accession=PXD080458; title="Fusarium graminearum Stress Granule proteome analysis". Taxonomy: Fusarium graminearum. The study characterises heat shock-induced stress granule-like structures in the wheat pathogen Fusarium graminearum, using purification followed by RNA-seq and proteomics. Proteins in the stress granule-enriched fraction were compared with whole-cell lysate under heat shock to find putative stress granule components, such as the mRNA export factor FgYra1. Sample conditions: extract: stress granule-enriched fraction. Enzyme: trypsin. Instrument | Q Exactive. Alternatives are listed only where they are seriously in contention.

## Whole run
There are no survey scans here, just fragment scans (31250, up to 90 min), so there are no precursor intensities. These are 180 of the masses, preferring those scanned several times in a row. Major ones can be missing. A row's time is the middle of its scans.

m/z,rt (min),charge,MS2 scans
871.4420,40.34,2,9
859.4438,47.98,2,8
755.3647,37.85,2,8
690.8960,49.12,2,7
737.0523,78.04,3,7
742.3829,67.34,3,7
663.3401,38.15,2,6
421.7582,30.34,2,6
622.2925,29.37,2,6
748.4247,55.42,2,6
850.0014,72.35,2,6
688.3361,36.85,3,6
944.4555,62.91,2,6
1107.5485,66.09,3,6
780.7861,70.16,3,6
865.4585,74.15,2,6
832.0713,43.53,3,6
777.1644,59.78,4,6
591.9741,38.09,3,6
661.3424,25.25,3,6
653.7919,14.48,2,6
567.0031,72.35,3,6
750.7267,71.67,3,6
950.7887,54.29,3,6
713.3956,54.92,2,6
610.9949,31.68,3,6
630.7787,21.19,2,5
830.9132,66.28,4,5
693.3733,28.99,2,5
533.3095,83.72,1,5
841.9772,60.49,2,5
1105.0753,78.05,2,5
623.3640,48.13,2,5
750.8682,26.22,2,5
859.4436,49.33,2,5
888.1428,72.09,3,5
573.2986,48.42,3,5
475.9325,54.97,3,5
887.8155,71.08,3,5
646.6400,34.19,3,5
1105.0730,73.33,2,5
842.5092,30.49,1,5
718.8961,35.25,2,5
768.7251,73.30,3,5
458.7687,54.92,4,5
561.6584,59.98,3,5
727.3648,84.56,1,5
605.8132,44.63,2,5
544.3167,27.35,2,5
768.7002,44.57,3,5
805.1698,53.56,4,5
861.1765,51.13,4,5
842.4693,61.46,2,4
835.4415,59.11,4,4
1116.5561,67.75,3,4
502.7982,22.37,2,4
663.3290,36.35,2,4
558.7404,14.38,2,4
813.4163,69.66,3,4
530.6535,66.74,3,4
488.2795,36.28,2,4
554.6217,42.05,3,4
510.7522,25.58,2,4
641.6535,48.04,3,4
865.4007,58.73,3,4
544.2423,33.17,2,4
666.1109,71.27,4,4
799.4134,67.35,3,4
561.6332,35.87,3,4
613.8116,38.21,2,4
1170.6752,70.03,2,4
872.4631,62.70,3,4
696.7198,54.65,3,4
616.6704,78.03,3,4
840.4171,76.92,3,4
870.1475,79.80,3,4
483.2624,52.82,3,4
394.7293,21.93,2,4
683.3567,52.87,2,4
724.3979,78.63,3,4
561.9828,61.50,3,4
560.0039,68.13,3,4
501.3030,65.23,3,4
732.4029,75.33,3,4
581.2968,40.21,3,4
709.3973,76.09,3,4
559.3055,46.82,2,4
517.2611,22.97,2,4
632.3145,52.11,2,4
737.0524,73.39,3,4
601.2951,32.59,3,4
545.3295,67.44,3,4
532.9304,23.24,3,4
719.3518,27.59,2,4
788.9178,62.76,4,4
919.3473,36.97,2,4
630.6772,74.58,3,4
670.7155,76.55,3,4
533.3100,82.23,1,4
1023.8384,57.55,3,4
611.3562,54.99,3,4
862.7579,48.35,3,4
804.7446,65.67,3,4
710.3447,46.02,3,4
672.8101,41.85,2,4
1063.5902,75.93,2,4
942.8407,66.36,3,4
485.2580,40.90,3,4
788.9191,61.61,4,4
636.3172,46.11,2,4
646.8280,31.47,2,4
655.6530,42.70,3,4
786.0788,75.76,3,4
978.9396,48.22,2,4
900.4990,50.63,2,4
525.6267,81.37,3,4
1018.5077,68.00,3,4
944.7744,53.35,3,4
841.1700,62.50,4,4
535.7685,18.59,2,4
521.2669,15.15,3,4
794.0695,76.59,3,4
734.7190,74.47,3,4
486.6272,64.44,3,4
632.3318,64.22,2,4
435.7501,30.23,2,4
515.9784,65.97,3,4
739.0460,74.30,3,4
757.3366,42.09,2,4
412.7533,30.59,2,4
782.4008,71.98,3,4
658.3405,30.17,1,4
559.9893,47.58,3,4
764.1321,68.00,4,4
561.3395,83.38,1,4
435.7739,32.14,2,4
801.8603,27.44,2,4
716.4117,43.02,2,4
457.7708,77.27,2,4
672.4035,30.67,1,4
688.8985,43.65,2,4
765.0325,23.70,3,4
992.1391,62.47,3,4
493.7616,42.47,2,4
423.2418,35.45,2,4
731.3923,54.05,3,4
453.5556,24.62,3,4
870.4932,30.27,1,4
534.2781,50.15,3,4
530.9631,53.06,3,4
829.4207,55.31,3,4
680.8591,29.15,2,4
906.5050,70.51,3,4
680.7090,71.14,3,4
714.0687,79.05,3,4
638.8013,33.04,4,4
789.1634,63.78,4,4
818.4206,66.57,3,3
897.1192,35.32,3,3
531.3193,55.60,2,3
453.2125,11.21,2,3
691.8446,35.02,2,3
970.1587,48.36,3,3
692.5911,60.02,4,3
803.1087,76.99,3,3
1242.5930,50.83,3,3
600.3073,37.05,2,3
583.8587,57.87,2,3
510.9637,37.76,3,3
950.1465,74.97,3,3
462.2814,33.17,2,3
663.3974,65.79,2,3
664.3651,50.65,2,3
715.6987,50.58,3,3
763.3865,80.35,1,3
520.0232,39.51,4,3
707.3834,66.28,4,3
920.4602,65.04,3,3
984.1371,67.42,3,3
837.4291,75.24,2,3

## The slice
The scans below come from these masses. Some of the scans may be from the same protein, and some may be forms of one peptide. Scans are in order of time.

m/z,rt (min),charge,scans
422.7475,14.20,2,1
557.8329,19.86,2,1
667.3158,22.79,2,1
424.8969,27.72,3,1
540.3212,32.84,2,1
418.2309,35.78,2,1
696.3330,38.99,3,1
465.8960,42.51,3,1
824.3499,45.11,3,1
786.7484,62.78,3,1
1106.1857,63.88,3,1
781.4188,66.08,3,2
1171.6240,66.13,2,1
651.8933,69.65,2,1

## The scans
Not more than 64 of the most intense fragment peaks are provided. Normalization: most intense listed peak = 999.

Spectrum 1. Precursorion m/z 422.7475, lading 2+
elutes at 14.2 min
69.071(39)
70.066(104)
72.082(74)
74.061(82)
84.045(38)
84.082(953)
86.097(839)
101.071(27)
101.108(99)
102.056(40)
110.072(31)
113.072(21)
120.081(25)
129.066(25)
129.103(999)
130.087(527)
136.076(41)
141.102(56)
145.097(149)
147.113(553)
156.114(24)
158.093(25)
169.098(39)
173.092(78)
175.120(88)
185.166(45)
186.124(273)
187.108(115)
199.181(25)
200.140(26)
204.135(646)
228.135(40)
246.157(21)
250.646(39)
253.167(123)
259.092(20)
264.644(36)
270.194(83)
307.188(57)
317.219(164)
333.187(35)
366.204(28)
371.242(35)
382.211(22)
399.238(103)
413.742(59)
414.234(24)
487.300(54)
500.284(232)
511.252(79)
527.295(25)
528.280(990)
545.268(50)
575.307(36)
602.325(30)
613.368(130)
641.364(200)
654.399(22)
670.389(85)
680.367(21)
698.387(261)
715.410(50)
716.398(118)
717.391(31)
Fragment ions: 147.113: y1 +K, 204.135: y2 +G, 317.219: y3 +I, 575.307: y5 +EE, 366.204: y6(2+) +R, 270.194: b2 +LR, 399.238: b3 +E, 528.280: b4 +E, 264.644: b4(2+), 641.364: b5 +I, 698.387: b6 +G, 129.103: y1-H2O, 130.087: y1-NH3, 186.124: y2-H2O, 187.108: y2-NH3, 253.167: b2-NH3, 382.211: b3-NH3, 511.252: b4-NH3, 371.242: a3, 500.284: a4, 613.368: a5, 670.389: a6, 413.742: precursor-H2O(2+), 414.234: precursor-NH3(2+), 259.092: internal EE, 84.045: immonium E-H2O, 84.082: immonium K-NH3, 86.097: immonium L/I, 101.108: immonium K, 102.056: immonium E
Candidates, best first: {"LREEIGK": "very strong"}

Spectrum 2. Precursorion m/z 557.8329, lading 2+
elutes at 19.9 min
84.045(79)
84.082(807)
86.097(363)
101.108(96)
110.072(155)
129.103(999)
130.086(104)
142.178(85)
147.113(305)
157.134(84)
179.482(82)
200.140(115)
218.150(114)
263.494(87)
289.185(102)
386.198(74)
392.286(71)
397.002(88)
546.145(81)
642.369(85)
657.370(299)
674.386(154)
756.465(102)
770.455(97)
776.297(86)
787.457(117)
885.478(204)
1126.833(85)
Fragment ions: 147.113: y1 +K, 218.150: y2 +A, 289.185: y3 +A, 674.386: y7, 200.140: b2 +KA, 129.103: y1-H2O, 130.086: y1-NH3, 101.108: a1, 84.045: immonium Q-NH3, 84.082: immonium K-NH3, 86.097: immonium L/I
Candidates, best first: {"KAQLSNIAAAK": "very strong"}

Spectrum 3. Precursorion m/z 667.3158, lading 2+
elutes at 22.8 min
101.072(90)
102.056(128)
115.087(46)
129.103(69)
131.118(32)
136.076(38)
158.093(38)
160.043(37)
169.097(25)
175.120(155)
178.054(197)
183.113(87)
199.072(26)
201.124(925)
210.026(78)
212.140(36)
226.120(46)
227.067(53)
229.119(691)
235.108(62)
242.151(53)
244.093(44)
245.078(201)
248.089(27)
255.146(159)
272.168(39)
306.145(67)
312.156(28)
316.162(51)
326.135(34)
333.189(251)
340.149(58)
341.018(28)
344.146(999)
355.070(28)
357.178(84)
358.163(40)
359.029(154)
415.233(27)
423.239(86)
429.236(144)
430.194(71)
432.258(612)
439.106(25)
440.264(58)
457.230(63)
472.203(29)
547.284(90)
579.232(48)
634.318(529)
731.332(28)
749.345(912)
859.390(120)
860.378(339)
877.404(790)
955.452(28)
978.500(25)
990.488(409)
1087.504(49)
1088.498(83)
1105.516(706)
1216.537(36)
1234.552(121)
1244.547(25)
Fragment ions: 175.120: y1 +R, 333.189: y3 +GT, 432.258: y4 +V, 547.284: y5 +D, 634.318: y6 +S, 749.345: y7 +D, 877.404: y8 +Q, 990.488: y9 +L, 1105.516: y10 +D, 1234.552: y11 +E, 229.119: b2 +VE, 344.146: b3 +D, 457.230: b4 +L, 158.093: y1-NH3, 316.162: y3-NH3, 415.233: y4-NH3, 731.332: y7-H2O, 859.390: y8-H2O, 860.378: y8-NH3, 1087.504: y10-H2O, 1088.498: y10-NH3, 1216.537: y11-H2O, 326.135: b3-H2O, 201.124: a2, 429.236: a4, 227.067: internal ED-H2O, 242.151: internal LQ, 244.093: internal QD, 245.078: internal ED, 340.149: internal EDL-H2O, 357.178: internal DLQ, 358.163: internal EDL, 472.203: internal DLQD, 101.072: immonium Q, 102.056: immonium E
Candidates, best first: {"VEDLQDSDVGTR": "very strong"}

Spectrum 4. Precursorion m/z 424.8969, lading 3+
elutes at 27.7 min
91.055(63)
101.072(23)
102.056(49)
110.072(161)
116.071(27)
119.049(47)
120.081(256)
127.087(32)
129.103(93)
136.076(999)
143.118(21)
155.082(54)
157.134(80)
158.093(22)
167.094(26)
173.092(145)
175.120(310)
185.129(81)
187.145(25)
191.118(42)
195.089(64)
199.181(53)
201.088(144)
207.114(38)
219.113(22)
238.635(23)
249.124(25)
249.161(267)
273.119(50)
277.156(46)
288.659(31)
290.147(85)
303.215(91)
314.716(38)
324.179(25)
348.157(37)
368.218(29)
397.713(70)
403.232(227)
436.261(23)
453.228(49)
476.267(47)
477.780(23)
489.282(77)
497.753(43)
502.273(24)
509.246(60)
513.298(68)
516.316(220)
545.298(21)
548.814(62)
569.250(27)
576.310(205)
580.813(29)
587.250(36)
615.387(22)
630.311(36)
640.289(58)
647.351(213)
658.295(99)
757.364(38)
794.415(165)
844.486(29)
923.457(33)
Fragment ions: 175.120: y1 +R, 290.147: y2 +D, 403.232: y3 +I, 516.316: y4 +L, 615.387: y5 +V, 844.486: y8 +GTA, 658.295: b7, 757.364: b8 +V, 158.093: y1-NH3, 273.119: y2-NH3, 569.250: b6-H2O, 640.289: b7-H2O, 207.114: a2, 155.082: internal TA-H2O, 167.094: internal GH-CO, 173.092: internal TA, 195.089: internal GH, 110.072: immonium H, 136.076: immonium Y
Candidates, best first: {"AYGHGTAVLIDR": "strong"}
Probable co-eluting peptide: YLAEFASGEKR, 3+, precursor 424.22. Ions: 277.156: b2, 303.215: y2, 489.282: y4, 576.310: y5, 647.351: y6, 794.415: y7, 923.457: y8

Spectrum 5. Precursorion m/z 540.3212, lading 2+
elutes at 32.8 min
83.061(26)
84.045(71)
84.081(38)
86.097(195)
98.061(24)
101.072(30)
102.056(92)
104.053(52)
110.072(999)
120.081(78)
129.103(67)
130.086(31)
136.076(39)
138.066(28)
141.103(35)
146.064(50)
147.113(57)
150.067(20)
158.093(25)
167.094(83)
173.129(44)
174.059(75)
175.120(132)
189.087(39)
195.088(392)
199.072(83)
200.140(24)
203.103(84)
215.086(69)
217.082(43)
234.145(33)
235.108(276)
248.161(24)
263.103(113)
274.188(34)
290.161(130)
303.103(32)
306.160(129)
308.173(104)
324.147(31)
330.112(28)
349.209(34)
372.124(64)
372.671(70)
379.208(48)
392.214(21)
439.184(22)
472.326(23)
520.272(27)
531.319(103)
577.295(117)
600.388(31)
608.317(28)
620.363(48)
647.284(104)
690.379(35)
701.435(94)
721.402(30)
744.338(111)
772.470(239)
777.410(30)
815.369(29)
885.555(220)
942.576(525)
Fragment ions: 175.120: y1 +R, 472.326: y4 +LLA, 600.388: y5 +Q, 701.435: y6 +T, 772.470: y7 +A, 885.555: y8 +L, 942.576: y9 +G, 195.088: b2 +HG, 308.173: b3 +L, 379.208: b4 +A, 608.317: b6 +TQ, 721.402: b7 +L, 158.093: y1-NH3, 290.161: b3-H2O, 167.094: a2, 531.319: precursor-H2O(2+), 84.045: immonium Q-NH3, 86.097: immonium L/I, 101.072: immonium Q, 110.072: immonium H
Candidates, best first: {"HGLATQLLAR": "very strong"}

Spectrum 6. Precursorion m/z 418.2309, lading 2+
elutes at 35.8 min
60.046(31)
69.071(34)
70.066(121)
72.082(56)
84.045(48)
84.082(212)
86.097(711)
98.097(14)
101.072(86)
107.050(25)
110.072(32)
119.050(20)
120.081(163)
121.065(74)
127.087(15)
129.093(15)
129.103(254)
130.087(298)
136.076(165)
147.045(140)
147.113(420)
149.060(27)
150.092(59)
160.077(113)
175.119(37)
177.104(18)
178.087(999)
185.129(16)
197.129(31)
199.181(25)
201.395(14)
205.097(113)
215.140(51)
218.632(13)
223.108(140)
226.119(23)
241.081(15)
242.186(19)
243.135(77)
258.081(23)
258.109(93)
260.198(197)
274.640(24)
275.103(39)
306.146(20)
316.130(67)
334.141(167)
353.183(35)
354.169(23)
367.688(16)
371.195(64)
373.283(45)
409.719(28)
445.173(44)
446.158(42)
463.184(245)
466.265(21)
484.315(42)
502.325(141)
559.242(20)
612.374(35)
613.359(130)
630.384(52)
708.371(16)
Fragment ions: 147.113: y1 +K, 260.198: y2 +L, 373.283: y3 +I, 502.325: y4 +E, 334.141: b3 +SM(ox)V, 463.184: b4 +E, 129.103: y1-H2O, 130.087: y1-NH3, 242.186: y2-H2O, 484.315: y4-H2O, 316.130: b3-H2O, 445.173: b4-H2O, 60.046: a1, 306.146: a3, 409.719: precursor-NH3(2+), 72.082: immonium V, 84.045: immonium E-H2O, 84.082: immonium K-NH3, 86.097: immonium L/I
Candidates, best first: {"SM(ox)VEILK": "strong"}

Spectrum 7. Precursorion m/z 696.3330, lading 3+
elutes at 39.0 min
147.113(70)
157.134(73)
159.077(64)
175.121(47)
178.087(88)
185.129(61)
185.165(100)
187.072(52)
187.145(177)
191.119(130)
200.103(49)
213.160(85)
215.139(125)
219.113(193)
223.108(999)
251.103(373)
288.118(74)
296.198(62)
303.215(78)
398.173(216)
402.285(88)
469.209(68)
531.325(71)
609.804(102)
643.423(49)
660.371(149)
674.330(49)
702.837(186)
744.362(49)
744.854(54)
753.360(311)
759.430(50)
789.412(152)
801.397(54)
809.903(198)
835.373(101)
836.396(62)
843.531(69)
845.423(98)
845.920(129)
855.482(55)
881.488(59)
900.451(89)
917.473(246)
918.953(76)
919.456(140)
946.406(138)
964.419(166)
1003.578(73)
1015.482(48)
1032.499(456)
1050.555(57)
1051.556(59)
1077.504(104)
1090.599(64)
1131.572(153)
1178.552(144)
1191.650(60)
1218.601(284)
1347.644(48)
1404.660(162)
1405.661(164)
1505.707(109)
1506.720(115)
Fragment ions: 147.113: y1 +K, 303.215: y2 +R, 402.285: y3 +V, 531.325: y4 +E, 660.371: y5 +E, 789.412: y6 +E, 917.473: y7 +Q, 1032.499: y8 +D, 1131.572: y9 +V, 1218.601: y10 +S, 609.804: y10(2+), 1347.644: y11 +E, 674.330: y11(2+), 1404.660: y12 +G, 702.837: y12(2+), 1505.707: y13 +T, 753.360: y13(2+), 809.903: y14(2+) +L, 845.423: y15(2+) +A, 918.953: y16(2+) +F, 251.103: b2 +SY, 398.173: b3 +F, 469.209: b4 +A, 900.451: y7-NH3, 1015.482: y8-NH3, 744.854: y13-NH3(2+), 223.108: a2, 157.134: internal AL-CO, 159.077: internal TG, 185.129: internal AL, 187.072: internal GE, 187.145: internal LT-CO, 191.119: internal FA-CO, 215.139: internal LT, 219.113: internal FA, 288.118: internal TGE, 845.920: y15(2+) 13C, 919.456: y16(2+) 13C, 1405.661: y12 13C, 1506.720: y13 13C
Candidates, best first: {"SYFALTGESVDQEEEVRK": "very strong"}

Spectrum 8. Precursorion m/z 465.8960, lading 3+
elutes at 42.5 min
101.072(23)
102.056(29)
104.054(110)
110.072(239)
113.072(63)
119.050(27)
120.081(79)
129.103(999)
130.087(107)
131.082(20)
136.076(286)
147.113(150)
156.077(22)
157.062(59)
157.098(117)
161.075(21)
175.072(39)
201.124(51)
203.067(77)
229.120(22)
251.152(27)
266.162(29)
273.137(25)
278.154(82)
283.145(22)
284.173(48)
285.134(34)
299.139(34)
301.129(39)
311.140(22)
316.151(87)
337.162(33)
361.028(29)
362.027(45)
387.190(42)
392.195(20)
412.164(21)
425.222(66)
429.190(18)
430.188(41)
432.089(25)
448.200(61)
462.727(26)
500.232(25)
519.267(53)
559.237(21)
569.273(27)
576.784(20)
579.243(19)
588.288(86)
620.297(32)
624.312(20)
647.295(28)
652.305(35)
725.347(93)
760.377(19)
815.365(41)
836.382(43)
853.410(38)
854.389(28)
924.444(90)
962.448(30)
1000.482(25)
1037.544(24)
Fragment ions: 147.113: y1 +K, 278.154: y2 +M, 425.222: y3 +F, 588.288: y4 +Y, 725.347: y5 +H, 853.410: y6 +Q, 924.444: y7 +A, 462.727: y7(2+), 519.267: y8(2+) +L, 576.784: y9(2+) +D, 620.297: y10(2+) +S, 157.098: b2 +GV, 130.087: y1-NH3, 836.382: y6-NH3, 129.103: a2, 175.072: internal SD-CO, 201.124: internal DL-CO, 203.067: internal SD, 229.120: internal DL, 273.137: internal HY-CO, 283.145: internal YF-CO, 301.129: internal HY, 311.140: internal YF, 316.151: internal SDL, 337.162: internal AQH, 387.190: internal SDLA, 429.190: internal QHY, 448.200: internal HYF, 579.243: internal HYFM, 101.072: immonium Q, 104.054: immonium M, 110.072: immonium H, 120.081: immonium F, 136.076: immonium Y
Candidates, best first: {"GVSDLAQHYFMK": "very strong"}

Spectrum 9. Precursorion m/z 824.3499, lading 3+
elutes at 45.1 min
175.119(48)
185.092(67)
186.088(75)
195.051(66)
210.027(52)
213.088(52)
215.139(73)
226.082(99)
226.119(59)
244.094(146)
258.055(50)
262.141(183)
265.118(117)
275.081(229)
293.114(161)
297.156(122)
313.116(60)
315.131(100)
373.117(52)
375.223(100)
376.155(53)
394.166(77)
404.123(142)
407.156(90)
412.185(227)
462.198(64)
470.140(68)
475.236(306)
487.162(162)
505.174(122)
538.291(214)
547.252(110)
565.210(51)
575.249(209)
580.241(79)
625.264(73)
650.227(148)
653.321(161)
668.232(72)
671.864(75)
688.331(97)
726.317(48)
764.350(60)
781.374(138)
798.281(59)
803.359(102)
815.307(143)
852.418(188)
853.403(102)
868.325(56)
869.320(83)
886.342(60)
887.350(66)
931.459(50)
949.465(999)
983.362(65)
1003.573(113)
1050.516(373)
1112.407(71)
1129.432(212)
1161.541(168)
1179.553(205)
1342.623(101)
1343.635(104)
Fragment ions: 262.141: y2 +DK, 375.223: y3 +I, 538.291: y4 +Y, 653.321: y5 +D, 781.374: y6 +Q, 852.418: y7 +A, 949.465: y8 +P, 475.236: y8(2+), 1050.516: y9 +T, 1179.553: y10 +E, 1342.623: y11 +Y, 275.081: b2 +NC(cam), 404.123: b3 +E, 505.174: b4 +T, 668.232: b5 +Y, 815.307: b6 +F, 886.342: b7 +A, 1129.432: b9 +NE, 764.350: y6-NH3, 931.459: y8-H2O, 1161.541: y10-H2O, 258.055: b2-NH3, 487.162: b4-H2O, 650.227: b5-H2O, 798.281: b6-NH3, 868.325: b7-H2O, 869.320: b7-NH3, 983.362: b8-NH3, 1112.407: b9-NH3, 186.088: internal AN, 226.082: internal NE-H2O, 244.094: internal NE, 265.118: internal TY, 293.114: internal EY, 297.156: internal PAQ, 315.131: internal ANE, 407.156: internal NEY, 412.185: internal TYF, 462.198: internal FANE, 575.249: internal PAQDY, 688.331: internal PAQDYI, 887.350: b7 13C, 1343.635: y11 13C
Candidates, best first: {"NC(cam)ETYFANEYETPAQDYIDK": "very strong"}

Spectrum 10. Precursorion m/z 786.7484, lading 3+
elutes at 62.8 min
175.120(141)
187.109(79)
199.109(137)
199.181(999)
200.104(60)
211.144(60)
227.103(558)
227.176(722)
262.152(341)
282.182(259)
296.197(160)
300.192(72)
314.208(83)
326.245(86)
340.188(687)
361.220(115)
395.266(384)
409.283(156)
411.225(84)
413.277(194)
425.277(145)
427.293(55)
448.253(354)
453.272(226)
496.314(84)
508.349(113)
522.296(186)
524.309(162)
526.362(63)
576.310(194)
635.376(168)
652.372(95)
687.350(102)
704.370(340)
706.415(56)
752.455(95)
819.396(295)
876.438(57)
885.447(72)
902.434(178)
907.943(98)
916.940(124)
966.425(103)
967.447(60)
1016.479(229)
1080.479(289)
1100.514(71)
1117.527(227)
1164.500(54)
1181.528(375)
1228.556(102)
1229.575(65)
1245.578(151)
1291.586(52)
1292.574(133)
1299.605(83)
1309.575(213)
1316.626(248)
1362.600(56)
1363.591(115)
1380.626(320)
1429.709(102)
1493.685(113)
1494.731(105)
Fragment ions: 175.120: y1 +R, 262.152: y2 +S, 361.220: y3 +V, 448.253: y4 +S, 576.310: y5 +Q, 704.370: y6 +Q, 819.396: y7 +D, 966.425: y8 +M(ox), 1080.479: y9 +N, 1181.528: y10 +T, 1309.575: y11 +Q, 1380.626: y12 +A, 916.940: y16(2+), 227.176: b2 +LI, 326.245: b3 +V, 413.277: b4 +S, 526.362: b5 +L, 752.455: b7 +PE, 687.350: y6-NH3, 902.434: y8-CH4SO, 1016.479: y9-CH4SO, 1117.527: y10-CH4SO, 1164.500: y10-NH3, 1245.578: y11-CH4SO, 1291.586: y11-H2O, 1316.626: y12-CH4SO, 1362.600: y12-H2O, 1363.591: y12-NH3, 1429.709: y13-CH4SO, 907.943: y16-H2O(2+), 395.266: b4-H2O, 508.349: b5-H2O, 199.181: a2, 187.109: internal VS, 199.109: internal PE-CO, 200.104: internal AQ, 211.144: internal LP, 227.103: internal PE, 282.182: internal IVS-H2O, 300.192: internal IVS, 340.188: internal LPE, 453.272: internal LPEL, 524.309: internal PELLA, 652.372: internal PELLAQ
Candidates, best first: {"LIVSLPELLAQTNM(ox)DQQSVSR": "very strong"}

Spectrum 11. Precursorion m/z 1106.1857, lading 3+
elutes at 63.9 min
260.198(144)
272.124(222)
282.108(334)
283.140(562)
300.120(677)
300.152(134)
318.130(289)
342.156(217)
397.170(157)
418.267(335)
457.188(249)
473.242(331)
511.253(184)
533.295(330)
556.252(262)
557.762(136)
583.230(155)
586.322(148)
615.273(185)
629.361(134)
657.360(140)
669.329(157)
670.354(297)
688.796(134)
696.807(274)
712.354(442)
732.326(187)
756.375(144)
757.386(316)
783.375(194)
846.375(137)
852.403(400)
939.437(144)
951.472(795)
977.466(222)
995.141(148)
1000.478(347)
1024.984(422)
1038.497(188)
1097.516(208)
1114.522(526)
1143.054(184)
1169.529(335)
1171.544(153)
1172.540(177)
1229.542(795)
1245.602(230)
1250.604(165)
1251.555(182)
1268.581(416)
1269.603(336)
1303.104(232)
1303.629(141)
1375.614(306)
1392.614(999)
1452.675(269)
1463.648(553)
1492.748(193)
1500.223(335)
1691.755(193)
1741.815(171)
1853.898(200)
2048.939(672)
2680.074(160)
Fragment ions: 260.198: y2 +LK, 418.267: y4 +SA, 533.295: y5 +D, 670.354: y6 +H, 757.386: y7 +S, 1000.478: y9 +NE, 1114.522: y10 +N, 557.762: y10(2+), 1229.542: y11 +D, 615.273: y11(2+), 1392.614: y12 +Y, 696.807: y12(2+), 1463.648: y13 +A, 732.326: y13(2+), 1691.755: y15 +DL, 846.375: y15(2+), 2048.939: y18 +PFL, 1024.984: y18(2+), 1143.054: y20(2+) +HV, 1171.544: y21(2+) +G, 1500.223: y27(2+), 318.130: b3 +(ac)-TSS, 1169.529: b11, 1268.581: b12 +V, 1853.898: b17, 300.120: b3-H2O, 397.170: b4-H2O, 583.230: b6-NH3, 1250.604: b12-H2O, 1251.555: b12-NH3, 272.124: internal SSP, 283.140: internal PAN, 342.156: internal FGH, 473.242: internal PFLD, 511.253: internal PANLD, 586.322: internal PFLDL, 657.360: internal PFLDLA
Candidates, best first: {"(ac)-TSSPANLDFGHVPFLDLAYDNNESHDSALK": "very strong"}

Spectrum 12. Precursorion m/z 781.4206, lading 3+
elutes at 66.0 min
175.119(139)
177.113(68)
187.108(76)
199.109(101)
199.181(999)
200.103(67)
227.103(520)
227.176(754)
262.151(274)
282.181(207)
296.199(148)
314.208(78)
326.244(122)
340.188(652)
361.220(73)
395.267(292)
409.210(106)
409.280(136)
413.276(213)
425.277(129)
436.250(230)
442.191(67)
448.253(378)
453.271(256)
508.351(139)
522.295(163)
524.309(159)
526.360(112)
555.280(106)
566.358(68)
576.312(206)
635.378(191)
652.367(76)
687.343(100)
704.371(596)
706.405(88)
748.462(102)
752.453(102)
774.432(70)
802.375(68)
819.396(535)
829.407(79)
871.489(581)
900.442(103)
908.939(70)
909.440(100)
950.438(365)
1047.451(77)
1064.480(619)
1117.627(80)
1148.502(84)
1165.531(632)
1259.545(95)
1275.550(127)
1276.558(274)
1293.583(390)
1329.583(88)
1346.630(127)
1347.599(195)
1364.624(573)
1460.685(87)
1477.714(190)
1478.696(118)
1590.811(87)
Against scan 10, this peptide measures about 15.98 Da lighter. Shared peaks include that scan's b7, y1, y2, y3, y4, y5, y6 and y7. Shifted by that mass: that scan's y8 to 950.438, y9 to 1064.480, y10 to 1165.531, y11 to 1293.583, y12 to 1364.624.
Fragment ions: 175.119: y1 +R, 262.151: y2 +S, 361.220: y3 +V, 448.253: y4 +S, 576.312: y5 +Q, 704.371: y6 +Q, 819.396: y7 +D, 950.438: y8 +M, 1064.480: y9 +N, 1165.531: y10 +T, 1293.583: y11 +Q, 1364.624: y12 +A, 1477.714: y13 +L, 227.176: b2 +LI, 326.244: b3 +V, 413.276: b4 +S, 526.360: b5 +L, 752.453: b7 +PE, 687.343: y6-NH3, 802.375: y7-NH3, 1047.451: y9-NH3, 1148.502: y10-NH3, 1276.558: y11-NH3, 1347.599: y12-NH3, 1460.685: y13-NH3, 900.442: y16-NH3(2+), 395.267: b4-H2O, 508.351: b5-H2O, 199.181: a2, 187.108: internal VS, 199.109: internal PE-CO, 200.103: internal AQ, 227.103: internal PE, 340.188: internal LPE, 453.271: internal LPEL, 524.309: internal PELLA, 652.367: internal PELLAQ
Candidates, best first: {"LIVSLPELLAQTNMDQQSVSR": "very strong"}

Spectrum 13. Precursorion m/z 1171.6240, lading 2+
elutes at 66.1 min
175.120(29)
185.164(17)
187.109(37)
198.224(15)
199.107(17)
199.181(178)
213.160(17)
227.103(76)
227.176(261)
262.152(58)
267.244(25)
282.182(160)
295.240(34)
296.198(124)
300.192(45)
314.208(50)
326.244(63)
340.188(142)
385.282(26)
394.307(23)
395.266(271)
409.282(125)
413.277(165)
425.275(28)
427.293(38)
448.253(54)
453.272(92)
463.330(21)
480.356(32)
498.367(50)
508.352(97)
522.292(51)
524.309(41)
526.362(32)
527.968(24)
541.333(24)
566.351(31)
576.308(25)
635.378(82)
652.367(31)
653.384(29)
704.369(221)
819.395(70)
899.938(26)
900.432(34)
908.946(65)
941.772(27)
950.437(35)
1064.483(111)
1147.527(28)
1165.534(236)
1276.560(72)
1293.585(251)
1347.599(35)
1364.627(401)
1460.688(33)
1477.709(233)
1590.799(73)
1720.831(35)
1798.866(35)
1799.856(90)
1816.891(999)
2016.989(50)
The same neutral mass as scan 12, in a different charge state and at about the same time. The peaks in common include scan 12's y6, y7, y8, y9, y10, y11, y12 and y13.
Fragment ions: 175.120: y1 +R, 262.152: y2 +S, 448.253: y4 +SV, 576.308: y5 +Q, 704.369: y6 +Q, 819.395: y7 +D, 950.437: y8 +M, 1064.483: y9 +N, 1165.534: y10 +T, 1293.585: y11 +Q, 1364.627: y12 +A, 1477.709: y13 +L, 1590.799: y14 +L, 1816.891: y16 +PE, 908.946: y16(2+), 2016.989: y18 +SL, 227.176: b2 +LI, 326.244: b3 +V, 413.277: b4 +S, 526.362: b5 +L, 1147.527: y10-H2O, 1276.560: y11-NH3, 1347.599: y12-NH3, 1460.688: y13-NH3, 1798.866: y16-H2O, 1799.856: y16-NH3, 899.938: y16-H2O(2+), 900.432: y16-NH3(2+), 395.266: b4-H2O, 508.352: b5-H2O, 199.181: a2, 385.282: a4, 498.367: a5, 185.164: internal IV-CO, 187.109: internal VS, 199.107: internal PE-CO, 213.160: internal IV, 227.103: internal PE, 282.182: internal IVS-H2O, 300.192: internal IVS, 340.188: internal LPE, 453.272: internal LPEL, 524.309: internal PELLA, 652.367: internal PELLAQ
Candidates, best first: {"LIVSLPELLAQTNMDQQSVSR": "very strong"}

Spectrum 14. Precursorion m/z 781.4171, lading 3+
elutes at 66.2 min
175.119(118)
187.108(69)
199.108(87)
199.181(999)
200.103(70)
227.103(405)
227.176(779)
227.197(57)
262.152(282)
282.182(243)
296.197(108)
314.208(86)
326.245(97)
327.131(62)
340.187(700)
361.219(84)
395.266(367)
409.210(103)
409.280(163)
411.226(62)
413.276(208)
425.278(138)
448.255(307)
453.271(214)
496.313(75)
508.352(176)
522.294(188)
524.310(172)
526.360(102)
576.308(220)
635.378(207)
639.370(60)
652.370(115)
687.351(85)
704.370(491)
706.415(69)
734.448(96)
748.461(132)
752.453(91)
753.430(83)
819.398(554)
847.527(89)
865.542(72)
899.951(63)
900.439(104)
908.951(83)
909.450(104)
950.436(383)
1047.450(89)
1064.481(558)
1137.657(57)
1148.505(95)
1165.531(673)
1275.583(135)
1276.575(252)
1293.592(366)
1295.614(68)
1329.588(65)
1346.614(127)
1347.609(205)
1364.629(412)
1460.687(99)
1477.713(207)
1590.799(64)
The same neutral mass as scan 13, in a different charge state and at about the same time. The peaks in common include scan 13's y8, y9, y10, y11, y12, y13, y14 and y16(2+).
Fragment ions: 175.119: y1 +R, 262.152: y2 +S, 361.219: y3 +V, 448.255: y4 +S, 576.308: y5 +Q, 704.370: y6 +Q, 819.398: y7 +D, 950.436: y8 +M, 1064.481: y9 +N, 1165.531: y10 +T, 1293.592: y11 +Q, 1364.629: y12 +A, 1477.713: y13 +L, 1590.799: y14 +L, 908.951: y16(2+) +PE, 227.176: b2 +LI, 326.245: b3 +V, 413.276: b4 +S, 526.360: b5 +L, 752.453: b7 +PE, 865.542: b8 +L, 687.351: y6-NH3, 1047.450: y9-NH3, 1148.505: y10-NH3, 1275.583: y11-H2O, 1276.575: y11-NH3, 1346.614: y12-H2O, 1347.609: y12-NH3, 1460.687: y13-NH3, 899.951: y16-H2O(2+), 900.439: y16-NH3(2+), 395.266: b4-H2O, 508.352: b5-H2O, 734.448: b7-H2O, 847.527: b8-H2O, 199.181: a2, 187.108: internal VS, 199.108: internal PE-CO, 200.103: internal AQ, 227.103: internal PE, 340.187: internal LPE, 453.271: internal LPEL, 524.310: internal PELLA, 652.370: internal PELLAQ, 909.450: y16(2+) 13C
Candidates, best first: {"LIVSLPELLAQTNMDQQSVSR": "very strong"}

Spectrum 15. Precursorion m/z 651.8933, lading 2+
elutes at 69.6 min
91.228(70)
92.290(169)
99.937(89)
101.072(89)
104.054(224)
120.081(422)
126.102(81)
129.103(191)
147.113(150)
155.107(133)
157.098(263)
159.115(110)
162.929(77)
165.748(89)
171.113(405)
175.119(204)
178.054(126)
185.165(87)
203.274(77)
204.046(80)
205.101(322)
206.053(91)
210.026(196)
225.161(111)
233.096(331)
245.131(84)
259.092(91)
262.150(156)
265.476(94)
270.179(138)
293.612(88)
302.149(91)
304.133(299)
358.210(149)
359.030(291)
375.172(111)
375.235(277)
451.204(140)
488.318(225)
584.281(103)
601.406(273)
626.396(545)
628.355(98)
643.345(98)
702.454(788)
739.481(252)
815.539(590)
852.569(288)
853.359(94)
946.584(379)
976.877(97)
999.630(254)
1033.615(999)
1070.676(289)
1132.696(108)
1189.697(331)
Fragment ions: 175.119: y1 +R, 262.150: y2 +S, 375.235: y3 +L, 488.318: y4 +I, 601.406: y5 +L, 702.454: y6 +T, 815.539: y7 +L, 946.584: y8 +M, 1033.615: y9 +S, 1132.696: y10 +V, 1189.697: y11 +G, 171.113: b2 +IG, 270.179: b3 +V, 358.210: y3-NH3, 129.103: internal GV-CO, 157.098: internal GV, 245.131: internal ML, 375.172: internal GVSM, 104.054: immonium M
Candidates, best first: {"IGVSMLTLILSR": "very strong"}
Probable co-eluting peptide: TMAFLLPLLQR, 2+, precursor 651.88. Ions: 233.096: b2, 304.133: b3, 451.204: b4, 626.396: y5, 739.481: y6, 852.569: y7, 999.630: y8, 1070.676: y9

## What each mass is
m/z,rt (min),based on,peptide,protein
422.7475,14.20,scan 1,LREEIGK,Chromatin modification-related protein EAF3 (A0A2H3G477)
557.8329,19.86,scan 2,KAQLSNIAAAK,T-complex protein 1 subunit gamma (A0A2H3G693)
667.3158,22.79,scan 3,VEDLQDSDVGTR,T-complex protein 1 subunit gamma (A0A2H3G693)
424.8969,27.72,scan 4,AYGHGTAVLIDR,ethanolamine kinase (A0A2H3GAL5)
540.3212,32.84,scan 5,HGLATQLLAR,ethanolamine kinase (A0A2H3GAL5)
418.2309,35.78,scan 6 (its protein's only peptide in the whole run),SM(ox)VEILK,Uncharacterized protein (A0A8H3PPW6) (rests on one peptide)
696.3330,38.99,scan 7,SYFALTGESVDQEEEVRK,ethanolamine kinase (A0A2H3GAL5)
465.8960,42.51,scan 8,GVSDLAQHYFMK,T-complex protein 1 subunit gamma (A0A2H3G693)
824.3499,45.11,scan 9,NC(cam)ETYFANEYETPAQDYIDK,Chromatin modification-related protein EAF3 (A0A2H3G477)
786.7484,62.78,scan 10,LIVSLPELLAQTNM(ox)DQQSVSR,Chromatin modification-related protein EAF3 (A0A2H3G477)
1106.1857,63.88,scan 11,(ac)-TSSPANLDFGHVPFLDLAYDNNESHDSALK,ethanolamine kinase (A0A2H3GAL5)
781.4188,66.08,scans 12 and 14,LIVSLPELLAQTNMDQQSVSR,Chromatin modification-related protein EAF3 (A0A2H3G477)
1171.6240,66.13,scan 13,LIVSLPELLAQTNMDQQSVSR,Chromatin modification-related protein EAF3 (A0A2H3G477)
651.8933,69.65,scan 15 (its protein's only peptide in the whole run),IGVSMLTLILSR,mRNA decay factor PAT1 domain-containing protein (A0A2H3G135) (rests on one peptide)

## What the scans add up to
- Scans 1, 9, 10, 12, 13 and 14: 3 peptides of Chromatin modification-related protein EAF3 (FUG_LOCUS356003, A0A2H3G477, Gibberella zeae). These scans cover residues 382-409 and 417-436 of its 440 residues.
- Scans 2, 3 and 8: 3 peptides of T-complex protein 1 subunit gamma (FUG_LOCUS355941, A0A2H3G693, Gibberella zeae). These scans cover residues 20-30, 295-306 and 335-346 of its 538 residues.
- Scans 4, 5, 7 and 11: 4 peptides of ethanolamine kinase (FUG_LOCUS580582, A0A2H3GAL5, Gibberella zeae). These scans cover residues 2-31, 84-95, 108-117 and 331-348 of its 421 residues.